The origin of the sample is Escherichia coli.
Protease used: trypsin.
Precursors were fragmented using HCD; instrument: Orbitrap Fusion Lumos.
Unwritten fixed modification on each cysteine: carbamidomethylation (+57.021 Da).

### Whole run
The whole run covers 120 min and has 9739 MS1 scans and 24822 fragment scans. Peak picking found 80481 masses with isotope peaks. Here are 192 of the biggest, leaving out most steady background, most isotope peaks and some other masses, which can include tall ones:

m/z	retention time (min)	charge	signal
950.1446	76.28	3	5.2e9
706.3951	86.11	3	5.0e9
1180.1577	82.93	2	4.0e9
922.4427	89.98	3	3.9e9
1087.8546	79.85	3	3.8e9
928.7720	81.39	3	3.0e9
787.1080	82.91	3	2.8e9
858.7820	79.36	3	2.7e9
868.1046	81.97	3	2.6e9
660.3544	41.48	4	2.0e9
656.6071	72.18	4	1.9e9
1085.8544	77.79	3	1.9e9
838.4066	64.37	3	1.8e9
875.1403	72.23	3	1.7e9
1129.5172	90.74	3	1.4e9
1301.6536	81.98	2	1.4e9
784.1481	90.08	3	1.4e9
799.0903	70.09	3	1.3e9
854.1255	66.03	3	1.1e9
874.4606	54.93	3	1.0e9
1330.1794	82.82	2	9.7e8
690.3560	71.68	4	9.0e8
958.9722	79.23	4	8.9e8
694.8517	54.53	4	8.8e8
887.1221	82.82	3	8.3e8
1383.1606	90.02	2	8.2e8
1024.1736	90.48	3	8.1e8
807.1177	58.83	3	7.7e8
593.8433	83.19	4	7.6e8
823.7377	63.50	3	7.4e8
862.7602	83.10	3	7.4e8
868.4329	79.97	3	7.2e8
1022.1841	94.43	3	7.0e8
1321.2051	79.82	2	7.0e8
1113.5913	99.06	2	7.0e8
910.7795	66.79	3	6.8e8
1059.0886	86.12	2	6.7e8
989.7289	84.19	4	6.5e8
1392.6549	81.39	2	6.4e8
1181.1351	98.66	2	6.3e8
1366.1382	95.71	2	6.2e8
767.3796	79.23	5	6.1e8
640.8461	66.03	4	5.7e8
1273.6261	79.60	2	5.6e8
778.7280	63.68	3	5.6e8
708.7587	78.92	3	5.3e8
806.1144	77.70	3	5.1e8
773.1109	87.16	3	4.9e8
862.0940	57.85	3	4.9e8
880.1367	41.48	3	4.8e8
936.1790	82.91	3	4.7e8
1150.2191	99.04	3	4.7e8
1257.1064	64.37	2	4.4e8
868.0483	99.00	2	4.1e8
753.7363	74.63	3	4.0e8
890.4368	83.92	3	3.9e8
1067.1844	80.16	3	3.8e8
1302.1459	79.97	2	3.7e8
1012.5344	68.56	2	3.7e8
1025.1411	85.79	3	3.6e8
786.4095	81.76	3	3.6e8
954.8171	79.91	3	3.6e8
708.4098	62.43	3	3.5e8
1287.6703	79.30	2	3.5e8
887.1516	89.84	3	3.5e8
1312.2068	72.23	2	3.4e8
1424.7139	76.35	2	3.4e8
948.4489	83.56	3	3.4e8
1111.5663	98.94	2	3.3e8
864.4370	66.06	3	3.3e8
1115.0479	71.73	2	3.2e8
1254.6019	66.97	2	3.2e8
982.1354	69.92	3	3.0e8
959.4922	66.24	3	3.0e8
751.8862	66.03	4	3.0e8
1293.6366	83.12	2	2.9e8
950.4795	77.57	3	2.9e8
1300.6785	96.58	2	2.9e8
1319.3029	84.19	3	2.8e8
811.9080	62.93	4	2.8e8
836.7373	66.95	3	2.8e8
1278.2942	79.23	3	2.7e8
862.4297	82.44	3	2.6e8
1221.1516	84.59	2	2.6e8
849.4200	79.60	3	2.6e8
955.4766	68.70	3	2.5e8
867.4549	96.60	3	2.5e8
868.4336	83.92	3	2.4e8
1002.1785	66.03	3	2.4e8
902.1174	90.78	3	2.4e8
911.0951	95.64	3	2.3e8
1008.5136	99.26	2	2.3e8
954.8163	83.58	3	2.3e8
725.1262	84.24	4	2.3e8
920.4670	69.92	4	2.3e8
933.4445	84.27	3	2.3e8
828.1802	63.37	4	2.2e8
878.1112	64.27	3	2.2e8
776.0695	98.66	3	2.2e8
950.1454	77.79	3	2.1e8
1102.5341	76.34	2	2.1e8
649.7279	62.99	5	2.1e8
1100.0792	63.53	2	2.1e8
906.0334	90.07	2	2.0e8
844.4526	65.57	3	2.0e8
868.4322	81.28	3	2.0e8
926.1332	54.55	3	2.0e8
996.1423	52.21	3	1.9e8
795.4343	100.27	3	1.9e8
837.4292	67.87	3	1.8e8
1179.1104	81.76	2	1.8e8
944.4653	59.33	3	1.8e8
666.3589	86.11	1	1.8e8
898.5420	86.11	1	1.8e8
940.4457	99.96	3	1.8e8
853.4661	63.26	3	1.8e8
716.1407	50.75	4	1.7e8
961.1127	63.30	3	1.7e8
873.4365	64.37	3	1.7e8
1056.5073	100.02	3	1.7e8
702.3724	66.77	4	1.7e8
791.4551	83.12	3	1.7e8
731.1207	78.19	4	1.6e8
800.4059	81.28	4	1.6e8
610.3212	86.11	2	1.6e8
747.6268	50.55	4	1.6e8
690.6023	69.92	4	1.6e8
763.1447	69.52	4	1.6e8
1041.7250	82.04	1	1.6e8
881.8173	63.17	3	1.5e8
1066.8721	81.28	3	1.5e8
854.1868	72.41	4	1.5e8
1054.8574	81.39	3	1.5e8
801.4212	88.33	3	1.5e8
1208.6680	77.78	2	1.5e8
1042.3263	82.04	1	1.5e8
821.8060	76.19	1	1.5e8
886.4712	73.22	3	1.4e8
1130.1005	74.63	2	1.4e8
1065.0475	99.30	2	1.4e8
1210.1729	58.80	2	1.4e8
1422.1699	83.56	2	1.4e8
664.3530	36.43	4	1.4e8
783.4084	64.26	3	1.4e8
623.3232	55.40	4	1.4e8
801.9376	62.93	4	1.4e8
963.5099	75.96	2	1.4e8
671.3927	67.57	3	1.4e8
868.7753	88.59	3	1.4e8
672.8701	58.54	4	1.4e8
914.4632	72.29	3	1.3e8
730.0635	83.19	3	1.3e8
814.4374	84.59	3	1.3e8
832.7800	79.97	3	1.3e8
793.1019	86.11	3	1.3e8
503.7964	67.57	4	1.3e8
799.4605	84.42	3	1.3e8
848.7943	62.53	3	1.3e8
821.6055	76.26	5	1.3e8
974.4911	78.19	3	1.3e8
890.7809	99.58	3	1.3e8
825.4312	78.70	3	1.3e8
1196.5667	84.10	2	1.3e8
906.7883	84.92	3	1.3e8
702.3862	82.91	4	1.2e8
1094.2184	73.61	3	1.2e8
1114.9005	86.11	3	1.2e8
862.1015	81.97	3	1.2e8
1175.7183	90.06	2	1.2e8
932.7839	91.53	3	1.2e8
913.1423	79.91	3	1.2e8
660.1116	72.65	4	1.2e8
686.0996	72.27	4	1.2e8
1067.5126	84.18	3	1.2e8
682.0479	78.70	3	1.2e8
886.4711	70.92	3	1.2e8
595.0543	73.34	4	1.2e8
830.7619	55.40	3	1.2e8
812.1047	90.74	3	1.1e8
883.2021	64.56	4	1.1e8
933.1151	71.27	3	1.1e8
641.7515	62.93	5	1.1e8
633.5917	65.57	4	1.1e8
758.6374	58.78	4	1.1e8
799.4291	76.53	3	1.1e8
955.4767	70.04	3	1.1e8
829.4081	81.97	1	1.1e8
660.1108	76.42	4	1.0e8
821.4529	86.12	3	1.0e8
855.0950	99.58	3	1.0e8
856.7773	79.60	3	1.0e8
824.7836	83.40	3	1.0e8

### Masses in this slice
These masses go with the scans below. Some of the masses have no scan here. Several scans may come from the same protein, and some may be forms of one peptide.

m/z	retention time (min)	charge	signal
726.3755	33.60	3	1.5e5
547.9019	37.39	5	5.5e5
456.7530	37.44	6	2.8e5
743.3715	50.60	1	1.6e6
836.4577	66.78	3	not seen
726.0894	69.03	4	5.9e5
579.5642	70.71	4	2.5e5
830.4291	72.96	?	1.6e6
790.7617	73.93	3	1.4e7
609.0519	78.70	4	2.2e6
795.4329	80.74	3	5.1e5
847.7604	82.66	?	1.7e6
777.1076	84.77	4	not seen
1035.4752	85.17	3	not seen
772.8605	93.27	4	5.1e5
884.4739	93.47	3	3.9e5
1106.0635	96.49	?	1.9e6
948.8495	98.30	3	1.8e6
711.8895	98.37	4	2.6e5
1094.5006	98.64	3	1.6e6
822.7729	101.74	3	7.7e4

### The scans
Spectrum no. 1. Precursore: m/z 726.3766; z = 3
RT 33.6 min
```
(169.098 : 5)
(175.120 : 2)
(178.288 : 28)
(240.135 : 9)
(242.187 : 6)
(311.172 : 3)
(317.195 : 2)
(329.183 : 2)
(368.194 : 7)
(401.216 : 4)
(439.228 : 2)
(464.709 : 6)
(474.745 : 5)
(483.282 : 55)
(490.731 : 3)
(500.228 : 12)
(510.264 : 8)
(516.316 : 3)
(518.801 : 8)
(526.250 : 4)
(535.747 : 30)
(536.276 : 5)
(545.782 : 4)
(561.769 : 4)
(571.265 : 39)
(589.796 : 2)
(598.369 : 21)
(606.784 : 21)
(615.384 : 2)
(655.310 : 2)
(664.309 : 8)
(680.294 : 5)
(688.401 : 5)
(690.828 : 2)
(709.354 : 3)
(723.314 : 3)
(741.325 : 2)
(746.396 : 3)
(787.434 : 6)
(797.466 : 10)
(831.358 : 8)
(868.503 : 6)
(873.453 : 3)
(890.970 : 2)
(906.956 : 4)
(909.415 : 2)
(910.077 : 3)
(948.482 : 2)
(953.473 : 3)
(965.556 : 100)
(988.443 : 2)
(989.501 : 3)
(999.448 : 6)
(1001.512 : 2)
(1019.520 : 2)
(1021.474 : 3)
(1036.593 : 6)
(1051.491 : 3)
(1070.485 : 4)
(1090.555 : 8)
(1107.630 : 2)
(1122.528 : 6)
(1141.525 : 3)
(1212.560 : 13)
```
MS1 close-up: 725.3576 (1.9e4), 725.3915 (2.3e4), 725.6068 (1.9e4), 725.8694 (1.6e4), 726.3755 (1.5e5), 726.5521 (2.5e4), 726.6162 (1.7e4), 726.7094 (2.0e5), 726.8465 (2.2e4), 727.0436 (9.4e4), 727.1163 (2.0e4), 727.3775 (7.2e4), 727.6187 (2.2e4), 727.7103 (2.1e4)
Peak assignments: none made
Putative IDs: no peptide assigned

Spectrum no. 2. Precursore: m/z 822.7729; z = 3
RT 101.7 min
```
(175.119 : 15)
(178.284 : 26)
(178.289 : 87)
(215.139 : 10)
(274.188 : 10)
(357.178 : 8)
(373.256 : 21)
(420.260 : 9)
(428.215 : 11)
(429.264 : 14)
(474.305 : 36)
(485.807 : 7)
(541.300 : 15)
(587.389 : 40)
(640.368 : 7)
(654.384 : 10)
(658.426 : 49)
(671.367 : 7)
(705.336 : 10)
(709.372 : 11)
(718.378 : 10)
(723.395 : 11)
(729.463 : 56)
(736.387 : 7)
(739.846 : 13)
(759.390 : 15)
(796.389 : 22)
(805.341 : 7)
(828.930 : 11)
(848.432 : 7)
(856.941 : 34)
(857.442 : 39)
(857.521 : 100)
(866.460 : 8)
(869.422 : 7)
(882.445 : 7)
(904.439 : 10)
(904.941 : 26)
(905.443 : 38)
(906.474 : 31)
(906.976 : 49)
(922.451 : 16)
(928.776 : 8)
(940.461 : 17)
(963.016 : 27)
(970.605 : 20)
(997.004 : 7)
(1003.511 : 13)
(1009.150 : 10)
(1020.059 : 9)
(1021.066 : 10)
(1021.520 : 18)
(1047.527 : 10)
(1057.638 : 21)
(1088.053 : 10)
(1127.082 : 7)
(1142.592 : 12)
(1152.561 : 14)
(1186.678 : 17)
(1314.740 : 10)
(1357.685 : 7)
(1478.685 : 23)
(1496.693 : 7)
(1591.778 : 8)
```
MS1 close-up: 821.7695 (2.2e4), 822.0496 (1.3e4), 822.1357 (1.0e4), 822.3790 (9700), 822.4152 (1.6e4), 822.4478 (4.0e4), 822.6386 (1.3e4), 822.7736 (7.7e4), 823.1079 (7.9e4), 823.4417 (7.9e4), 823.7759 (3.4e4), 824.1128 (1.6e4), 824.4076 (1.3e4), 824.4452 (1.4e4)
Peak assignments: 857.52 -> y_8, 729.46 -> y_7, 658.43 -> y_6, 587.39 -> y_5, 857.44 -> y_16-NH3^2, 474.31 -> y_4, 1478.69 -> b_14-H2O, 1057.64 -> y_10, 373.26 -> y_3, 970.61 -> y_9, 1021.52 -> b_10, 1186.68 -> y_11, 922.45 -> b_9, 175.12 -> y_1, 1152.56 -> b_11, 429.26 -> y_8^2, 1003.51 -> b_10-H2O, 828.93 -> y_15-NH3^2, 723.40 -> y_13^2, 274.19 -> y_2, 718.38 -> b_7-H2O, 904.44 -> b_9-H2O, 1314.74 -> y_12, 215.14 -> b_2, 420.26 -> y_8-H2O^2, 1591.78 -> b_15-H2O, 485.81 -> y_9^2, 1496.69 -> b_14, 736.39 -> b_7
Putative IDs:
  LTYTGSLGEVMQESIQAALTVVR (confidence 0.99)
Protein: Lon protease (lon, P0A9M0)
Apparently also in the isolation window: IADQLIVGGGIANTFIAAQGHDVGK (3+, m/z 822.45): 428.22 -> b_4, 541.30 -> b_5, 654.38 -> b_6, 882.45 -> y_9, 1142.59 -> y_11, 1357.69 -> y_13

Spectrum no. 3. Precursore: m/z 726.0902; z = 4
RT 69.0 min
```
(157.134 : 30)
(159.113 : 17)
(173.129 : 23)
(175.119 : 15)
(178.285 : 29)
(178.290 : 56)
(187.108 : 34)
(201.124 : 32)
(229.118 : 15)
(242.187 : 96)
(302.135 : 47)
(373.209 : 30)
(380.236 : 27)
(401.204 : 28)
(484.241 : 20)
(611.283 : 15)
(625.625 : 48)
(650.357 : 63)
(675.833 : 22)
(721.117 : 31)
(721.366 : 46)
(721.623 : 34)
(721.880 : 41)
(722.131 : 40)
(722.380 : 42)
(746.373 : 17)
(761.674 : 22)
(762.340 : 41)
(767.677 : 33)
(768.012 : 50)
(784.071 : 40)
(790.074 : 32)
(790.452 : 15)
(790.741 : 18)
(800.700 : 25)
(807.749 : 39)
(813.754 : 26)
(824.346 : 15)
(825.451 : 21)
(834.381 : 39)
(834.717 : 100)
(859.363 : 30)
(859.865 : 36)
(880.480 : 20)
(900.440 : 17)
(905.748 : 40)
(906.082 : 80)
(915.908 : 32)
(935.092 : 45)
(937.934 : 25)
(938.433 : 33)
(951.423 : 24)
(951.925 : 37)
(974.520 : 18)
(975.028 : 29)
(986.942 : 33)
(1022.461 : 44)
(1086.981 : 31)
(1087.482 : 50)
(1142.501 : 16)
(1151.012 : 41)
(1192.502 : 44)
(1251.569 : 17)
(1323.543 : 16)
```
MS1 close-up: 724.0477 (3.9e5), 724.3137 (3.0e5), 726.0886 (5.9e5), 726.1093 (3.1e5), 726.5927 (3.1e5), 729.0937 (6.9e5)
Peak assignments: 834.72 -> y_21^3 13C, 906.08 -> y_23^3 13C, 768.01 -> y_19^3 13C, 1087.48 -> y_18^2 13C, 302.14 -> b_3, 1192.50 -> y_9, 1022.46 -> y_17^2, 1151.01 -> y_19^2, 905.75 -> y_23^3, 834.38 -> y_21^3, 951.93 -> y_15^2 13C, 859.87 -> y_13^2 13C, 187.11 -> b_2, 986.94 -> y_16^2, 767.68 -> y_19^3, 915.91 -> y_14^2, 1086.98 -> y_18^2, 859.36 -> y_13^2, 373.21 -> a_4, 401.20 -> b_4, 800.70 -> y_20^3, 951.42 -> y_15^2, 484.24 -> b_5-H2O, 159.11 -> a_2, 1142.50 -> y_19-NH3^2, 1323.54 -> y_10, 175.12 -> y_1
Putative IDs:
  VSDVTVQEAAAIAWHMPFDDDQYHR (confidence 0.99)
Protein: Protein YiiM (yiiM, P32157)

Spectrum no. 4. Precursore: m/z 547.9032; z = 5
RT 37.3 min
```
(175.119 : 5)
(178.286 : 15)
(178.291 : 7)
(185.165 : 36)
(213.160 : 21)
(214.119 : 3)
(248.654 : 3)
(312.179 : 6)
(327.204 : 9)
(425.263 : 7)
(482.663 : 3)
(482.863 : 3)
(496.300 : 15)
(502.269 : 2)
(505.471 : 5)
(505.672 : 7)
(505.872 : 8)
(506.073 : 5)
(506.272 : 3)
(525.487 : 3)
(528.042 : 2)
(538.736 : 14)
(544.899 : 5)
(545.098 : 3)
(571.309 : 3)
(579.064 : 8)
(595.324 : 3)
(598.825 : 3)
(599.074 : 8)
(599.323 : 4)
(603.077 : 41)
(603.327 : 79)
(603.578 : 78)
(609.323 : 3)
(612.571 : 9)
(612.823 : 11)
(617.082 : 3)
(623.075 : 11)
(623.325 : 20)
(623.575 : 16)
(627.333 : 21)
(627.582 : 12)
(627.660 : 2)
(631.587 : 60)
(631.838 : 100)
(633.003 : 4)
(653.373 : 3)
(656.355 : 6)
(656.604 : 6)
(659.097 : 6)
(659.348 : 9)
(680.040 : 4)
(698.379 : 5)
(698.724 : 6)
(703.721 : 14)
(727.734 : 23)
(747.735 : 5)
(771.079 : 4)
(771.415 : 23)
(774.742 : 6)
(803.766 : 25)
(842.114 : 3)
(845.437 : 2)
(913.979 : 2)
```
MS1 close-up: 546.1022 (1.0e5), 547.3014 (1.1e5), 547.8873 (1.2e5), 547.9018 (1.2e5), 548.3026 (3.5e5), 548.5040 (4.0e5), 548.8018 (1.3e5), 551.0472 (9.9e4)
Peak assignments: 185.17 -> a_2, 803.77 -> y_21^3, 771.42 -> y_20^3, 727.73 -> y_19^3, 213.16 -> b_2, 496.30 -> y_4, 703.72 -> b_19^3, 327.20 -> b_3, 505.87 -> y_22^5 13C2, 505.67 -> y_22^5 13C, 425.26 -> y_3, 312.18 -> y_2, 698.72 -> y_18^3, 175.12 -> y_1, 506.07 -> y_22^5 13C3, 505.47 -> y_22^5, 698.38 -> y_6, 680.04 -> b_18^3, 771.08 -> b_21^3, 482.66 -> y_21^5, 482.86 -> y_21^5 13C, 248.65 -> y_4^2
Putative IDs:
  IVNPMSHLVRPDRPISPQAMAIHR (confidence 0.90)
Protein: Exodeoxyribonuclease 10 (exoX, P0AEK0)

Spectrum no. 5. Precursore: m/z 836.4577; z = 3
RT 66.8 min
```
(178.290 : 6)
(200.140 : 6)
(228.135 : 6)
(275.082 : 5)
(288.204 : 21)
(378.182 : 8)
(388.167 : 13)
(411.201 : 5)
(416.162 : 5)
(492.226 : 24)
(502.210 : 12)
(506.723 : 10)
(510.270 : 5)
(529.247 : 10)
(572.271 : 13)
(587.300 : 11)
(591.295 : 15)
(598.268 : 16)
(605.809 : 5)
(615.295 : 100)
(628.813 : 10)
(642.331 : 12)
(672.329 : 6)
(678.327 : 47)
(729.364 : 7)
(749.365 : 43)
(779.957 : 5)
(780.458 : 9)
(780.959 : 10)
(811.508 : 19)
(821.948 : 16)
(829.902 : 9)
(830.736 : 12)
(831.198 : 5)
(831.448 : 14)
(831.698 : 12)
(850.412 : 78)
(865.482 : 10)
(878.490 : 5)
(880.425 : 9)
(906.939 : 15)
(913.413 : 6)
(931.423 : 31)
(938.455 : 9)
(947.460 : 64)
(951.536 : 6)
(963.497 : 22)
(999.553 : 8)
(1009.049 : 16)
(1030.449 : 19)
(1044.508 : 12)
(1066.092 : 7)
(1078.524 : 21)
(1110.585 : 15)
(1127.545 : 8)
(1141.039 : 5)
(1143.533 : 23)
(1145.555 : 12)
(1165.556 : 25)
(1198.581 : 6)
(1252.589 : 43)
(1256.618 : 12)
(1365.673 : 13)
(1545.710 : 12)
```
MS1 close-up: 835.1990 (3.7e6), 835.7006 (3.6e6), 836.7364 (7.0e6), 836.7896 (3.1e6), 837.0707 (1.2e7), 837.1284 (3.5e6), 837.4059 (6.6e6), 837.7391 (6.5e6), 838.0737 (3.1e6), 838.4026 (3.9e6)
Peak assignments: 288.20 -> y_2, 811.51 -> y_7, 821.95 -> y_14^2, 1110.59 -> b_20^2, 865.48 -> b_8, 999.55 -> y_17^2, 510.27 -> b_5, 878.49 -> y_15^2, 411.20 -> b_4
Putative IDs:
  (pyro)-QGNKVELLPENSEFKPIVVDLR (confidence 0.90)
Protein: LexA repressor (lexA, P0A7C4)
Apparently also in the isolation window: NLCNIPCSALLSSDITASVNCAK (3+, m/z 836.74): 228.14 -> b_2, 378.18 -> y_3, 388.17 -> b_3, 492.23 -> y_4, 502.21 -> b_4, 591.30 -> y_5, 615.30 -> b_5, 678.33 -> y_6, 749.37 -> y_7, 850.41 -> y_8, 963.50 -> y_9, 1030.45 -> b_9, 1078.52 -> y_10, 1143.53 -> b_10, 1165.56 -> y_11, 1252.59 -> y_12, 1256.62 -> b_11, 1365.67 -> y_13, 1545.71 -> b_14

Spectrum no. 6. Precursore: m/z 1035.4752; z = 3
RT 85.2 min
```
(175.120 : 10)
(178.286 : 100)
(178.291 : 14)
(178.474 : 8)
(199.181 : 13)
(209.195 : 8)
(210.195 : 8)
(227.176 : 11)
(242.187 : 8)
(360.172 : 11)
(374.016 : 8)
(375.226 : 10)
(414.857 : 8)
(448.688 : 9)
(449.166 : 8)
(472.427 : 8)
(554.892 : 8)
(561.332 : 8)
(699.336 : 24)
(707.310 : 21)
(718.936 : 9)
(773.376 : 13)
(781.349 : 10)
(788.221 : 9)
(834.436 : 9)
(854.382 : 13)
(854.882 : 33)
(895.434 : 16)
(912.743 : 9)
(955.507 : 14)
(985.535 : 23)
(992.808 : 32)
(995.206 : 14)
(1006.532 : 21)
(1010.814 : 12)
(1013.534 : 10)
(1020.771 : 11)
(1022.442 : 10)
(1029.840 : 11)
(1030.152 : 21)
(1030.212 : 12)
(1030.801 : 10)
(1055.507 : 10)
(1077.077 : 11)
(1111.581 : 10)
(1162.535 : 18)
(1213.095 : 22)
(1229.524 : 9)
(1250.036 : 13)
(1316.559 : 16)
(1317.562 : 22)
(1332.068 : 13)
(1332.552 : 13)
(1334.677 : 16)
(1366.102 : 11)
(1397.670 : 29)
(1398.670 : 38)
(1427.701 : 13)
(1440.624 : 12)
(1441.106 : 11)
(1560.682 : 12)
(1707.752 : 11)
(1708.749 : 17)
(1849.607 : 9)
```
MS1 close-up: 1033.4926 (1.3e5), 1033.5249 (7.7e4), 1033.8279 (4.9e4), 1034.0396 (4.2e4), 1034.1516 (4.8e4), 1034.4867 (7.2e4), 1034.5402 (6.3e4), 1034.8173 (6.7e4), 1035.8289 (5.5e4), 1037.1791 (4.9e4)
Peak assignments: 1398.67 -> y_11 13C, 1397.67 -> y_11, 699.34 -> y_11^2, 1317.56 -> b_11 13C, 707.31 -> b_12^2, 1708.75 -> b_14 13C, 1316.56 -> b_11, 854.38 -> b_14^2, 1560.68 -> b_13, 1707.75 -> b_14, 375.23 -> y_3, 1229.52 -> b_10, 242.19 -> y_2-H2O
Putative IDs:
  GDIHYHDLDYSPFFPMFNCM(ox)LIDLK (confidence 0.45)
  GDIHYHDLDYSPFFPM(ox)FNCMLIDLK (confidence 0.45)
The peaks do not settle the modification site.
Protein: Anaerobic ribonucleoside-triphosphate reductase (nrdD, P28903)

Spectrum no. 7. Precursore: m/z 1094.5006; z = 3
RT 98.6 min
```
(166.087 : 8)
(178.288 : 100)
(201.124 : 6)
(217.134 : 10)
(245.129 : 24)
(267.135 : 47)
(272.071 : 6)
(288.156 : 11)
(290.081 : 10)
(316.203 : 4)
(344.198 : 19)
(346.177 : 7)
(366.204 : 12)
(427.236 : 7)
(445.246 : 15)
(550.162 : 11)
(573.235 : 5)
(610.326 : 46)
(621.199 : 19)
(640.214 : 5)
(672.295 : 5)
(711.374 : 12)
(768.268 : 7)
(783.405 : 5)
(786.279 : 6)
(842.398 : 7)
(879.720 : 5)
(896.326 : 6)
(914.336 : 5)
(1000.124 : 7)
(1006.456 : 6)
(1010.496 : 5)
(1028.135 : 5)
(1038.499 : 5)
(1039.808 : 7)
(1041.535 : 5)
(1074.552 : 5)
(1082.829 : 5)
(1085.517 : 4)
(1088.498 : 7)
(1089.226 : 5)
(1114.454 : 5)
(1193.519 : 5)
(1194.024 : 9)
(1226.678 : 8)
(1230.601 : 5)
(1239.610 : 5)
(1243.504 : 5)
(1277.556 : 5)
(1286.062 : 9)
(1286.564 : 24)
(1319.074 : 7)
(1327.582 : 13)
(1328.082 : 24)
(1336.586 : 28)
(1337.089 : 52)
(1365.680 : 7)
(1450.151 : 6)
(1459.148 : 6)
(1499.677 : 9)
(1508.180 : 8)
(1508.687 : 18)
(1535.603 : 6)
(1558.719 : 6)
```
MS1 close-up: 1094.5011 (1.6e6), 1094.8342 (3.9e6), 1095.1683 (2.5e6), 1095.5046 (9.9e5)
Peak assignments: 1337.09 -> b_23^2 13C, 267.14 -> y_2, 610.33 -> y_5, 1336.59 -> b_23^2, 245.13 -> internal PF, 1286.56 -> b_22^2 13C, 1328.08 -> b_23-NH3^2, 621.20 -> b_5-H2O, 344.20 -> internal PFV, 1508.69 -> b_26^2 13C, 445.25 -> internal TPFV, 1327.58 -> b_23-H2O^2, 366.20 -> y_3, 711.37 -> y_6, 550.16 -> b_4-H2O, 217.13 -> internal PF-CO, 290.08 -> b_2, 1194.02 -> b_20^2 13C, 1286.06 -> b_22^2, 1499.68 -> b_26-NH3^2, 166.09 -> y_1, 1508.18 -> b_26^2, 1088.50 -> prec-H2O^3, 768.27 -> b_6-H2O, 346.18 -> internal TPF, 272.07 -> b_2-H2O, 1535.60 -> b_12, 201.12 -> internal SL, 786.28 -> b_6, 1558.72 -> b_27^2, 896.33 -> b_7-H2O, 1010.50 -> y_9, 1193.52 -> b_20^2, 1243.50 -> b_10, 914.34 -> b_7, 1239.61 -> y_22-H2O^2, 1277.56 -> b_22-NH3^2, 1114.45 -> b_9
Putative IDs:
  ECYDAFQSLEYEVNTLHTANGQTPFVTF (confidence 0.90)
Protein: Anaerobic ribonucleoside-triphosphate reductase (nrdD, P28903)

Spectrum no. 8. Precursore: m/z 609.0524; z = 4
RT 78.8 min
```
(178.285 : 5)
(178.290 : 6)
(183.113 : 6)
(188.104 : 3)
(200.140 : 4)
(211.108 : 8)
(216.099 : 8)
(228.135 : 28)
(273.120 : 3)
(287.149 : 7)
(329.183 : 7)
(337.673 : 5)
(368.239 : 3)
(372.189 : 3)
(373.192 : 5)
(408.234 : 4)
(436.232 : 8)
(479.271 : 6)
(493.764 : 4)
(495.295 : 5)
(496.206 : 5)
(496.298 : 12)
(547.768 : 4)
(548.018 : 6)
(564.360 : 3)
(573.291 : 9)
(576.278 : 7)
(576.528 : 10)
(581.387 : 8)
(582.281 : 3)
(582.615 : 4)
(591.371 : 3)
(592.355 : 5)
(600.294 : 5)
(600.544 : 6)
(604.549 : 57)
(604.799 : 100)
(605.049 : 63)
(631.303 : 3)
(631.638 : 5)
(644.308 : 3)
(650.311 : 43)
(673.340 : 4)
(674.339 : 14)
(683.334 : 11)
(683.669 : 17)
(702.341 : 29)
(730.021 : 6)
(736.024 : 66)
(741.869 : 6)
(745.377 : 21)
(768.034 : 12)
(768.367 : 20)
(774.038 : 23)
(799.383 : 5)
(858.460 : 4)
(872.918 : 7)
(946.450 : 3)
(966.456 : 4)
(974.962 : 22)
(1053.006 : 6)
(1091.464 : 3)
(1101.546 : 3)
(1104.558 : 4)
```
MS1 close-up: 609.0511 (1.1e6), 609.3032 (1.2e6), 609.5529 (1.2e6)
Peak assignments: 604.80 -> prec-NH3^4, 736.02 -> y_20^3, 605.05 -> prec-NH3^4 13C, 604.55 -> prec-H2O^4, 650.31 -> y_17^3, 702.34 -> y_19^3, 228.14 -> b_2, 774.04 -> y_21^3, 974.96 -> y_17^2, 745.38 -> y_7, 683.67 -> y_18^3 13C, 674.34 -> y_6, 683.33 -> y_18^3, 573.29 -> y_5, 436.23 -> y_4, 216.10 -> internal NT, 211.11 -> b_2-NH3, 872.92 -> y_15^2, 329.18 -> b_3, 287.15 -> y_5^2, 1053.01 -> y_19^2, 741.87 -> y_13^2, 631.64 -> y_16^3 13C, 799.38 -> y_14^2, 373.19 -> y_7^2, 337.67 -> y_6^2, 673.34 -> y_12^2, 858.46 -> y_8, 200.14 -> a_2, 582.62 -> y_15^3 13C, 966.46 -> y_17-NH3^2, 493.76 -> y_9^2, 1101.55 -> y_10, 582.28 -> y_15^3, 946.45 -> y_16^2, 273.12 -> internal NTG, 188.10 -> internal NT-CO, 631.30 -> y_16^3, 372.19 -> internal NTGV
Putative IDs:
  INTGVGFFDHMLDQIATHGGFR (confidence 0.99)
Protein: Histidine biosynthesis bifunctional protein HisB (hisB, P06987)

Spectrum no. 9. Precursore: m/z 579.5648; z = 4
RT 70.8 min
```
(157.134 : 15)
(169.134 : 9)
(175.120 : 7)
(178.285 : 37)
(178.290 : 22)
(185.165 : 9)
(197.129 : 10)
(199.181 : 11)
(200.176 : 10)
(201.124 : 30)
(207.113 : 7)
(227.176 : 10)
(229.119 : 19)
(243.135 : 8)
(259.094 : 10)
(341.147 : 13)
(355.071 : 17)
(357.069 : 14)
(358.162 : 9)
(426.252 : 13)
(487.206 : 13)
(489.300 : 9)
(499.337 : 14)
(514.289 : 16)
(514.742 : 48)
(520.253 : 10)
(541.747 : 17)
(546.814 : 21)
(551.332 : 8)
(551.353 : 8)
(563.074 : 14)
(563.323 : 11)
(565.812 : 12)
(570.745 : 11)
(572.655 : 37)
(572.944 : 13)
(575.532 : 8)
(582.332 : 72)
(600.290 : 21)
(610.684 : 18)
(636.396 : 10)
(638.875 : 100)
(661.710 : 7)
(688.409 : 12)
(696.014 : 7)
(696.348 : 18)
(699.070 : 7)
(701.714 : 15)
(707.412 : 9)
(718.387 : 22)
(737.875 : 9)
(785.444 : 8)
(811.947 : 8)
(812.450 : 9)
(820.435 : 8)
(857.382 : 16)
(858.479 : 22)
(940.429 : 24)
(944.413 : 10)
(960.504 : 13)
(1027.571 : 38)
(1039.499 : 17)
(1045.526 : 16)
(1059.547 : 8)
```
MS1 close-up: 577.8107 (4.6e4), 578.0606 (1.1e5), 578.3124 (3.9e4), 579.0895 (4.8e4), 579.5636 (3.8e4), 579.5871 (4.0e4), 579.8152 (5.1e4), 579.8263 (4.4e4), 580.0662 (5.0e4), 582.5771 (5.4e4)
Peak assignments: none made
Putative IDs: no reliable match

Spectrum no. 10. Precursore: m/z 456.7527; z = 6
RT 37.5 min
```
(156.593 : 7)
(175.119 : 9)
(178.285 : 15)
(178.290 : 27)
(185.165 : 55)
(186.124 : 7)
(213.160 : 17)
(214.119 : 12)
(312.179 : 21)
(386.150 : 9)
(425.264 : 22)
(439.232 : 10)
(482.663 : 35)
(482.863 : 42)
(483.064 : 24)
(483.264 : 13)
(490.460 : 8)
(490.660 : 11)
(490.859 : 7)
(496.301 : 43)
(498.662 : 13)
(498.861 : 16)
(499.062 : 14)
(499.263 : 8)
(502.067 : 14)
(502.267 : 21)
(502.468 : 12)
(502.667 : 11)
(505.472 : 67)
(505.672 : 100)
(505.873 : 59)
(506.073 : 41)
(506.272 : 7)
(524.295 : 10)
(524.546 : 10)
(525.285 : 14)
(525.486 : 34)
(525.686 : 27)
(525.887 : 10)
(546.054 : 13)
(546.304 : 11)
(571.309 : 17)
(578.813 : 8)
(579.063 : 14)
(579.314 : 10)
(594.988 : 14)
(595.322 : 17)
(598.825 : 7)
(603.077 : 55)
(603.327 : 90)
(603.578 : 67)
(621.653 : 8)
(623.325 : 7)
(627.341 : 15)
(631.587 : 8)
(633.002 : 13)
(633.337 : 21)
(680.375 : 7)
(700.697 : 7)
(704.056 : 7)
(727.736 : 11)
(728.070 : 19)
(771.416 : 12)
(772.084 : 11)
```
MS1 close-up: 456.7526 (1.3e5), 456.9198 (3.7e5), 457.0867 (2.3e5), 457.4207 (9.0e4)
The same neutral mass as scan 4, in a different charge state and at about the same time. The peaks in common include that scan's b_2, y_1, y_2, y_3, y_4, y_19^3 and y_20^3.
Peak assignments: 185.17 -> a_2, 496.30 -> y_4, 425.26 -> y_3, 312.18 -> y_2, 728.07 -> y_19^3 13C, 213.16 -> b_2, 627.34 -> y_5, 771.42 -> y_20^3, 727.74 -> y_19^3, 175.12 -> y_1, 156.59 -> y_2^2
Putative IDs:
  IVNPMSHLVRPDRPISPQAMAIHR (confidence 0.90)
Protein: Exodeoxyribonuclease 10 (exoX, P0AEK0)

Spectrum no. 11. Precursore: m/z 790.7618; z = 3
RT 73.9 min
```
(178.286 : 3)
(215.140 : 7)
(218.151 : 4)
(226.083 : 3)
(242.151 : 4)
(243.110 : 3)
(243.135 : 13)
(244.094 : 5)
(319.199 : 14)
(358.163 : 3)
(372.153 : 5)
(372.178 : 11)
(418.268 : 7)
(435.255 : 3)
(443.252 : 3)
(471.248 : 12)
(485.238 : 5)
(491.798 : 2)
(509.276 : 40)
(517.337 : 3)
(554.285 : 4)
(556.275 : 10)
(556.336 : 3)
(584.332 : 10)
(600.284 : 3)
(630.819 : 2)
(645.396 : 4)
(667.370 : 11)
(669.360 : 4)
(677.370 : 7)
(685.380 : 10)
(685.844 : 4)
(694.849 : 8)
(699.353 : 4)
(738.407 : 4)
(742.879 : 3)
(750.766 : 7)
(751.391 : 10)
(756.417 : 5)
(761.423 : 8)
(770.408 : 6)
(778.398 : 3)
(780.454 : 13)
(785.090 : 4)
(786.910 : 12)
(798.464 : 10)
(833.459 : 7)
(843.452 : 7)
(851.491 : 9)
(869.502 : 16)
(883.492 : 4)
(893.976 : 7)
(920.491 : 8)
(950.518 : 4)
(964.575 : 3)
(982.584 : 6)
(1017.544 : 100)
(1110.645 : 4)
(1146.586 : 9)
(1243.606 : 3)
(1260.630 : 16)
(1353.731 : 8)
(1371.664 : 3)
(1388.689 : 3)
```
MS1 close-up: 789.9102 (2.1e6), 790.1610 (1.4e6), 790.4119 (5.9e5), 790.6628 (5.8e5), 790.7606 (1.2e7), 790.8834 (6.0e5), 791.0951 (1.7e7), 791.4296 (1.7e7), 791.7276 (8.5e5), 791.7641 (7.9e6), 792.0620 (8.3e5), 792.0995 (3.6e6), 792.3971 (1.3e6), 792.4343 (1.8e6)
Peak assignments: 1017.54 -> y_10, 509.28 -> y_10^2, 869.50 -> b_8, 1260.63 -> y_12, 319.20 -> y_3, 243.14 -> b_2, 780.45 -> b_7-H2O, 786.91 -> y_15^2, 471.25 -> b_4, 372.18 -> b_3, 667.37 -> b_6-H2O, 685.38 -> b_6, 798.46 -> b_7, 751.39 -> y_14^2, 584.33 -> b_5, 851.49 -> b_8-H2O, 1146.59 -> y_11, 694.85 -> y_13^2, 920.49 -> y_9, 1353.73 -> b_12, 833.46 -> y_8, 418.27 -> y_4, 215.14 -> a_2, 893.98 -> y_17^2, 843.45 -> y_16^2, 982.58 -> b_9, 244.09 -> internal NE, 485.24 -> internal LQNE, 372.15 -> internal QNE, 645.40 -> y_6, 218.15 -> y_2, 242.15 -> internal LQ, 950.52 -> y_18^2, 785.09 -> prec-NH3^3, 685.84 -> y_13-H2O^2, 1110.65 -> b_10, 226.08 -> internal NE-H2O, 443.25 -> a_4, 778.40 -> y_15-NH3^2, 1371.66 -> y_13-NH3, 358.16 -> internal EEV, 1388.69 -> y_13, 517.34 -> y_5, 742.88 -> y_14-NH3^2, 964.58 -> b_9-H2O, 556.34 -> a_5, 600.28 -> internal PSGMQV, 1243.61 -> y_12-NH3, 243.11 -> internal QN, 630.82 -> y_12^2
Putative IDs:
  IEEVLTLALQNEPSGMQVVTAK (confidence 0.99)
Protein: Lon protease (lon, P0A9M0)

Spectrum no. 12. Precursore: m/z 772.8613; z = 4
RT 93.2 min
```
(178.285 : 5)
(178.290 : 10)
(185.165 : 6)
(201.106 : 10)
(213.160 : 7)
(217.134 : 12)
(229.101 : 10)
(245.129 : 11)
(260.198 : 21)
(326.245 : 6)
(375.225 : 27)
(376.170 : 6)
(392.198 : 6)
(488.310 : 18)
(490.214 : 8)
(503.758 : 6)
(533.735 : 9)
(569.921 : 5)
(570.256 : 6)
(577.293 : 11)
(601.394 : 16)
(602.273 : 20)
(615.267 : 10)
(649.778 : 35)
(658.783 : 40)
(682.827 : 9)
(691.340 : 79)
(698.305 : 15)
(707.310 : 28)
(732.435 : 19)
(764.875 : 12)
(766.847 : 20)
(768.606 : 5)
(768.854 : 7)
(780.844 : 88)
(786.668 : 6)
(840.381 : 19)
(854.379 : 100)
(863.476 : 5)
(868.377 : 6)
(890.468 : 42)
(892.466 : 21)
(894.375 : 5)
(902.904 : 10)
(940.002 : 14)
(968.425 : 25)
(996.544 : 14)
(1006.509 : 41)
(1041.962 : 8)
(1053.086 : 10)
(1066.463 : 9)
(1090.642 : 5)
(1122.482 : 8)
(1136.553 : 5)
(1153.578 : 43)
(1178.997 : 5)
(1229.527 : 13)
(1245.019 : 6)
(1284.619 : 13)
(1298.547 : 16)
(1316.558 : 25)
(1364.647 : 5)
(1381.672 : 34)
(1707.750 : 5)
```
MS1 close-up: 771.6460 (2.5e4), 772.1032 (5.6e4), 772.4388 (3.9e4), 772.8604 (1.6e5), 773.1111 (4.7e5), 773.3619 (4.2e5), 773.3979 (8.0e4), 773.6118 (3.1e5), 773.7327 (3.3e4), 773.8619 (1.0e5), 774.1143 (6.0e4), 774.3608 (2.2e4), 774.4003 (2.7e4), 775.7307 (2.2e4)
Peak assignments: 854.38 -> b_14^2, 780.84 -> b_13^2, 691.34 -> y_11^2, 1153.58 -> y_9, 1006.51 -> y_8, 658.78 -> b_11^2, 649.78 -> b_11-H2O^2, 1381.67 -> y_11, 707.31 -> b_12^2, 375.23 -> y_3, 968.43 -> b_16^2, 1316.56 -> b_11, 892.47 -> y_7, 260.20 -> y_2, 602.27 -> b_15^3, 732.44 -> y_6, 488.31 -> y_4, 601.39 -> y_5, 1298.55 -> b_11-H2O, 698.31 -> b_12-H2O^2, 1284.62 -> y_10, 1229.53 -> b_10, 217.13 -> internal PF-CO, 764.88 -> y_12^2, 577.29 -> y_9^2, 245.13 -> internal PF, 902.90 -> b_15^2, 201.11 -> internal PM-CO, 615.27 -> b_10^2, 229.10 -> internal PM, 682.83 -> y_11-NH3^2, 533.74 -> b_9^2, 1066.46 -> b_9, 1041.96 -> b_17^2, 490.21 -> internal PMFN, 768.85 -> prec-NH3^4 13C, 376.17 -> internal FPM, 503.76 -> y_8^2, 570.26 -> b_14^3 13C, 392.20 -> internal PFF, 1707.75 -> b_14, 1136.55 -> y_9-NH3, 1179.00 -> b_19^2, 1364.65 -> y_11-NH3, 768.61 -> prec-NH3^4, 569.92 -> b_14^3
Putative IDs:
  GDIHYHDLDYSPFFPMFNCMLIDLK (confidence 0.99)
Protein: Anaerobic ribonucleoside-triphosphate reductase (nrdD, P28903)

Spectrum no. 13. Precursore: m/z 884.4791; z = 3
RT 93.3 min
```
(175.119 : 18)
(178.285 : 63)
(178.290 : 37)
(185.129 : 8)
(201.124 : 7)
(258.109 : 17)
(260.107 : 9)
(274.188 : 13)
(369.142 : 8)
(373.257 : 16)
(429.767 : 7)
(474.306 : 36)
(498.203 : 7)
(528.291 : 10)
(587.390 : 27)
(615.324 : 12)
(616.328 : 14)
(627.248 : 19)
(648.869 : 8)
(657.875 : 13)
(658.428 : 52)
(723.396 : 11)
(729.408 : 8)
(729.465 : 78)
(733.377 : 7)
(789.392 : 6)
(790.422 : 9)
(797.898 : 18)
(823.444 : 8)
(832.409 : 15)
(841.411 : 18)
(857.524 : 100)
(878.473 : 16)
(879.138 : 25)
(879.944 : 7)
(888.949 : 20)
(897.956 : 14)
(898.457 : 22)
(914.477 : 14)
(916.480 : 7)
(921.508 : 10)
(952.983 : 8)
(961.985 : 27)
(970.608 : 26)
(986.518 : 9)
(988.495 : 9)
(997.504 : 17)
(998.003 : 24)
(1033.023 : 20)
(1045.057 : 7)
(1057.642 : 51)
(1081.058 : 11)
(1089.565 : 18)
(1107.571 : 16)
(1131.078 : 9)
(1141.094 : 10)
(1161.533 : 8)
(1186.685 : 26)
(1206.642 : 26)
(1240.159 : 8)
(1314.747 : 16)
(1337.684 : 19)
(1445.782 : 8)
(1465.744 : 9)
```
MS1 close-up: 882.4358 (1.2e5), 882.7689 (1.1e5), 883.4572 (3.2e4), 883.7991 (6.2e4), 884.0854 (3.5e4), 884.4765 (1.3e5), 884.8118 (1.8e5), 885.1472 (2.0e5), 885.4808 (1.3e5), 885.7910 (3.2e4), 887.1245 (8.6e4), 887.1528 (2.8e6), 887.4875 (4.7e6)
Relative to scan 2, this peptide measures about 185.12 Da heavier. Shared peaks include scan 2's y_6, y_7, y_8, y_9, y_10, y_11, y_12 and y_13^2. Shifted by that mass: scan 2's b_7 to 921.51 (b_9 here), b_9 to 1107.57 (b_11 here), b_10 to 1206.64 (b_12 here), b_11 to 1337.68 (b_13 here).
Peak assignments: 857.52 -> y_8, 729.47 -> y_7, 658.43 -> y_6, 1057.64 -> y_10, 474.31 -> y_4, 587.39 -> y_5, 961.99 -> b_18^2, 970.61 -> y_9, 1186.69 -> y_11, 1206.64 -> b_12, 998.00 -> b_19^2 13C, 898.46 -> b_17^2 13C, 1033.02 -> b_20^2, 888.95 -> b_17-H2O^2, 1337.68 -> b_13, 841.41 -> b_16^2, 797.90 -> b_15^2, 175.12 -> y_1, 1089.57 -> b_21^2, 997.50 -> b_19^2, 258.11 -> internal QE, 1107.57 -> b_11, 373.26 -> y_3, 878.47 -> prec-H2O^3, 1314.75 -> y_12, 832.41 -> b_16-H2O^2, 897.96 -> b_17^2, 274.19 -> y_2, 657.88 -> y_12^2, 723.40 -> y_13^2, 1081.06 -> b_21-NH3^2, 921.51 -> b_9, 260.11 -> internal MQ, 1131.08 -> b_22-H2O^2, 1465.74 -> b_14, 988.50 -> b_19-H2O^2, 648.87 -> y_12-H2O^2, 185.13 -> internal AL, 952.98 -> b_18-H2O^2, 1445.78 -> y_13, 1045.06 -> y_20^2, 201.12 -> internal SL, 733.38 -> b_14^2
Putative IDs:
  GKLTYTGSLGEVMQESIQAALTVVR (confidence 0.99)
Protein: Lon protease (lon, P0A9M0)

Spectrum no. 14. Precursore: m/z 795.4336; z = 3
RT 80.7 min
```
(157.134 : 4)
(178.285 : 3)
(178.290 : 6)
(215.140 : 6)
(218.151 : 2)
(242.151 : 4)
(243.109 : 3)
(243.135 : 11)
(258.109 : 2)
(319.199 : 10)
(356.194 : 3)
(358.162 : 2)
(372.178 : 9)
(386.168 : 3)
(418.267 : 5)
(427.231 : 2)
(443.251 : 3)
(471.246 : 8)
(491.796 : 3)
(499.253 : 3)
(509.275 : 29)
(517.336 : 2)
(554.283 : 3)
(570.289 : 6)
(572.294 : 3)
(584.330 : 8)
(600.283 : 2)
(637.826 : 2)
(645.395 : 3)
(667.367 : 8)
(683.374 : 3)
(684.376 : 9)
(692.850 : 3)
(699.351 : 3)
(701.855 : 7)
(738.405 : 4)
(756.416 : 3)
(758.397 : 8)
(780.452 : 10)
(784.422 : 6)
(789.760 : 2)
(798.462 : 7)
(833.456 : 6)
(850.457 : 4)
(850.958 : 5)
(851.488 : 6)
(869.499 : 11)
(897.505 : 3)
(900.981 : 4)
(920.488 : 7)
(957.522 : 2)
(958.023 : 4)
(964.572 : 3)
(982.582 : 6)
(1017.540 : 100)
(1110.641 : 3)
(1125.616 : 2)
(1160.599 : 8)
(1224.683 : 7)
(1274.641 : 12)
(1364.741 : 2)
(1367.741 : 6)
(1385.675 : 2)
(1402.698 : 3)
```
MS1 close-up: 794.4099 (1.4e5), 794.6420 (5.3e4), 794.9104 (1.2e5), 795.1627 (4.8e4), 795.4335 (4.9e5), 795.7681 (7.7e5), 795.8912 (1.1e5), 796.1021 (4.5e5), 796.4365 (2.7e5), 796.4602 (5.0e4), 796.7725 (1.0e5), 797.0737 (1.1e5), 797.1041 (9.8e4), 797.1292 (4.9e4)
Against scan 11, this peptide measures about 14.02 Da heavier. Shared peaks include scan 11's y_3, y_4, y_5, y_6, y_8, y_9, y_10 and y_10^2. Moved by the same mass, divided by the ion's charge: scan 11's b_12 to 1367.74, y_11 to 1160.60, y_12 to 1274.64, y_12^2 to 637.83, y_13 to 1402.70.
Peak assignments: 1017.54 -> y_10, 509.28 -> y_10^2, 1274.64 -> y_12, 869.50 -> b_8, 243.14 -> b_2, 780.45 -> b_7-H2O, 319.20 -> y_3, 372.18 -> b_3, 758.40 -> y_14^2, 584.33 -> b_5, 471.25 -> b_4, 667.37 -> b_6-H2O, 1160.60 -> y_11, 920.49 -> y_9, 798.46 -> b_7, 1224.68 -> b_11, 701.86 -> y_13^2, 851.49 -> b_8-H2O, 833.46 -> y_8, 215.14 -> a_2, 1367.74 -> b_12, 982.58 -> b_9, 418.27 -> y_4, 850.96 -> y_16^2 13C, 958.02 -> y_18^2 13C, 242.15 -> internal LQ, 850.46 -> y_16^2, 900.98 -> y_17^2, 1402.70 -> y_13, 692.85 -> y_13-H2O^2, 964.57 -> b_9-H2O, 356.19 -> internal LQN, 1110.64 -> b_10, 499.25 -> internal LQNE(me), 645.40 -> y_6, 572.29 -> y_11-NH3^2, 443.25 -> a_4, 243.11 -> internal QN, 386.17 -> internal QNE(me), 637.83 -> y_12^2, 1385.68 -> y_13-NH3, 258.11 -> internal NE(me), 358.16 -> internal EEV, 957.52 -> y_18^2, 218.15 -> y_2, 789.76 -> prec-NH3^3, 517.34 -> y_5, 427.23 -> internal ALQN, 600.28 -> internal PSGMQV
Putative IDs:
  IEEVLTLALQNE(me)PSGMQVVTAK (confidence 0.90)
Protein: Lon protease (lon, P0A9M0)

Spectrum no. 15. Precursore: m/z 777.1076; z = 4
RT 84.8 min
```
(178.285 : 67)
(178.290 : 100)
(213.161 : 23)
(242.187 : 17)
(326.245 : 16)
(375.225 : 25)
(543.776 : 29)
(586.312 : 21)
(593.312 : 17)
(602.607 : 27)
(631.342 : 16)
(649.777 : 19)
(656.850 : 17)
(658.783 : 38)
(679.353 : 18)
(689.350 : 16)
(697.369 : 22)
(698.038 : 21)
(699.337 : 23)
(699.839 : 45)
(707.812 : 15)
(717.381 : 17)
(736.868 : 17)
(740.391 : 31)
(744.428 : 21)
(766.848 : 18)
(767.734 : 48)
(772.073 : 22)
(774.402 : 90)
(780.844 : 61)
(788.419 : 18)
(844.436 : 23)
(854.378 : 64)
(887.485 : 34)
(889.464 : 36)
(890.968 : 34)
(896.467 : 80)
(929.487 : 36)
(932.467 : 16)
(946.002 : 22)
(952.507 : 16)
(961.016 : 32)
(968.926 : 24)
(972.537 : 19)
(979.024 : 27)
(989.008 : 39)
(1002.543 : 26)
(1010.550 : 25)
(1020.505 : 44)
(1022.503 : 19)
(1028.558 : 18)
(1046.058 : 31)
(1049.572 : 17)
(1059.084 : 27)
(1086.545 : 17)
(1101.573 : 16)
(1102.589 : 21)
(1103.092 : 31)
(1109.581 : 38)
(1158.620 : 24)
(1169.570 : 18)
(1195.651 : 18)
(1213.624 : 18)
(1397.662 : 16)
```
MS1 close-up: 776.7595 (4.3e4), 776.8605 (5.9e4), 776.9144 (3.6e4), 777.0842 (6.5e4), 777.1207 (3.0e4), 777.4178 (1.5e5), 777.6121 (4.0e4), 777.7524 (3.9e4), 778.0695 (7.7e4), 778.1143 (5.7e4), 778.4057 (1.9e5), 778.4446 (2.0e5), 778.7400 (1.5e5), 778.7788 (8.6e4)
Peak assignments: 854.38 -> b_14^2, 780.84 -> b_13^2, 699.84 -> y_11^2 13C, 658.78 -> b_11^2, 375.23 -> y_3, 699.34 -> y_11^2, 649.78 -> b_11-H2O^2, 1022.50 -> y_8, 1169.57 -> y_9, 242.19 -> y_2-H2O, 1397.66 -> y_11
Putative IDs:
  GDIHYHDLDYSPFFPMFNCM(ox)LIDLK selected as M+1 (confidence 0.90)
Protein: Anaerobic ribonucleoside-triphosphate reductase (nrdD, P28903)

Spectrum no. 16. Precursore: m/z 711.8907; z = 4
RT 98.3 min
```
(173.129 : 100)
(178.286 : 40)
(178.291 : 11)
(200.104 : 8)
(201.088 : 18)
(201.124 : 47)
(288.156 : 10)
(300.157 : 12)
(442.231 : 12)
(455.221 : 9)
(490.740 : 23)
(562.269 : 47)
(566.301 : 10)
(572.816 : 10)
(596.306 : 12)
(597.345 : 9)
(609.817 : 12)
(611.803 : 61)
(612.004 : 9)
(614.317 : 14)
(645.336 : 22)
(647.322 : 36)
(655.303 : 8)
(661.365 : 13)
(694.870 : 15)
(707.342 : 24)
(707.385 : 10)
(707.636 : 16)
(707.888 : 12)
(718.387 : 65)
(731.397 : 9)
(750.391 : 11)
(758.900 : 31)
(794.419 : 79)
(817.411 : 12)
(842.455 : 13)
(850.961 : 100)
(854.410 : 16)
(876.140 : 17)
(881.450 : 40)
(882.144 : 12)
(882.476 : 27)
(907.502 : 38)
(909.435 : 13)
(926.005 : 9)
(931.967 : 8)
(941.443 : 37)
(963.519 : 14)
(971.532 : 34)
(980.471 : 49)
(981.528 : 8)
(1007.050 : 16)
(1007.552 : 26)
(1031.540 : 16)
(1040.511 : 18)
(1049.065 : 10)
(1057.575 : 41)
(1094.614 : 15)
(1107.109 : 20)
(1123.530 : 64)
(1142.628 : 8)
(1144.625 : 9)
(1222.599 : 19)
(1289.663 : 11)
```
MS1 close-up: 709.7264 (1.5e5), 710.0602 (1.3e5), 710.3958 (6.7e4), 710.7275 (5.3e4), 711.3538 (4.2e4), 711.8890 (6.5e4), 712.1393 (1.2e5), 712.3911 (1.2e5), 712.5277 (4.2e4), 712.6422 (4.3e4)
Peak assignments: 173.13 -> a_2, 850.96 -> y_16^2, 794.42 -> y_15^2, 718.39 -> y_7, 201.12 -> b_2, 1057.58 -> y_20^2, 881.45 -> y_8, 907.50 -> y_17^2, 971.53 -> y_18^2, 758.90 -> y_14^2, 882.48 -> y_26^3 13C, 1007.55 -> y_19^2 13C, 645.34 -> y_12^2, 1107.11 -> y_21^2, 1007.05 -> y_19^2, 1031.54 -> b_11, 707.64 -> prec-NH3^4, 694.87 -> y_13^2, 614.32 -> b_7-H2O, 661.37 -> y_6, 842.46 -> y_16-NH3^2, 882.14 -> y_26^3, 609.82 -> y_11^2, 707.89 -> prec-NH3^4 13C, 442.23 -> b_5-H2O, 750.39 -> y_14-NH3^2, 1289.66 -> y_12, 707.39 -> prec-H2O^4, 1049.07 -> y_20-NH3^2, 566.30 -> y_10^2, 288.16 -> b_3, 1144.63 -> b_12, 731.40 -> b_8, 926.01 -> b_19^2, 200.10 -> internal AQ, 1142.63 -> y_22^2
Putative IDs:
  SISTATAVTAQIIAQVASHIYGGTTINR (confidence 0.99)
Protein: Anaerobic ribonucleoside-triphosphate reductase (nrdD, P28903)

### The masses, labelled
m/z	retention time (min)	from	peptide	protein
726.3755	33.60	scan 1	no label	-
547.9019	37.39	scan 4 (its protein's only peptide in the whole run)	IVNPMSHLVRPDRPISPQAMAIHR	exoX (rests on one peptide)
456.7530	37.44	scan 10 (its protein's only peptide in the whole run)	IVNPMSHLVRPDRPISPQAMAIHR	exoX (rests on one peptide)
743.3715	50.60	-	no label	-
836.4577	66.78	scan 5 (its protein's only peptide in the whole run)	(pyro)-QGNKVELLPENSEFKPIVVDLR	lexA (rests on one peptide)
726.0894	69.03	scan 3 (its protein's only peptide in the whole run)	VSDVTVQEAAAIAWHMPFDDDQYHR	yiiM (rests on one peptide)
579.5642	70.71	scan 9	no label	-
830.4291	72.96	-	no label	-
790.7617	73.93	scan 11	IEEVLTLALQNEPSGMQVVTAK	lon
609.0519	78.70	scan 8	INTGVGFFDHMLDQIATHGGFR	hisB
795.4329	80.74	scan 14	IEEVLTLALQNE(me)PSGMQVVTAK	lon
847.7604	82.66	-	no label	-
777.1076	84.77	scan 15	GDIHYHDLDYSPFFPMFNCM(ox)LIDLK selected as M+1	nrdD
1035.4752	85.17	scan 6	GDIHYHDLDYSPFFPMFNCM(ox)LIDLK (site uncertain)	nrdD
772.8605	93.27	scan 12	GDIHYHDLDYSPFFPMFNCMLIDLK	nrdD
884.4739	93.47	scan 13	GKLTYTGSLGEVMQESIQAALTVVR	lon
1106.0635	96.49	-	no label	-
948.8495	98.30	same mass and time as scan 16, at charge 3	SISTATAVTAQIIAQVASHIYGGTTINR	nrdD
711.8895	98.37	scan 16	SISTATAVTAQIIAQVASHIYGGTTINR	nrdD
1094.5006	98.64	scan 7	ECYDAFQSLEYEVNTLHTANGQTPFVTF	nrdD
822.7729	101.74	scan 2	LTYTGSLGEVMQESIQAALTVVR	lon

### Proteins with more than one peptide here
- Scans 2, 11, 13 and 14: 3 peptides of Lon protease (lon, P0A9M0). These scans cover residues 622-646 and 763-784 of its 784 residues.
- Scans 6, 7, 12, 15 and 16: 3 peptides of Anaerobic ribonucleoside-triphosphate reductase (nrdD, P28903). These scans cover residues 157-181, 200-227 and 266-293 of its 712 residues.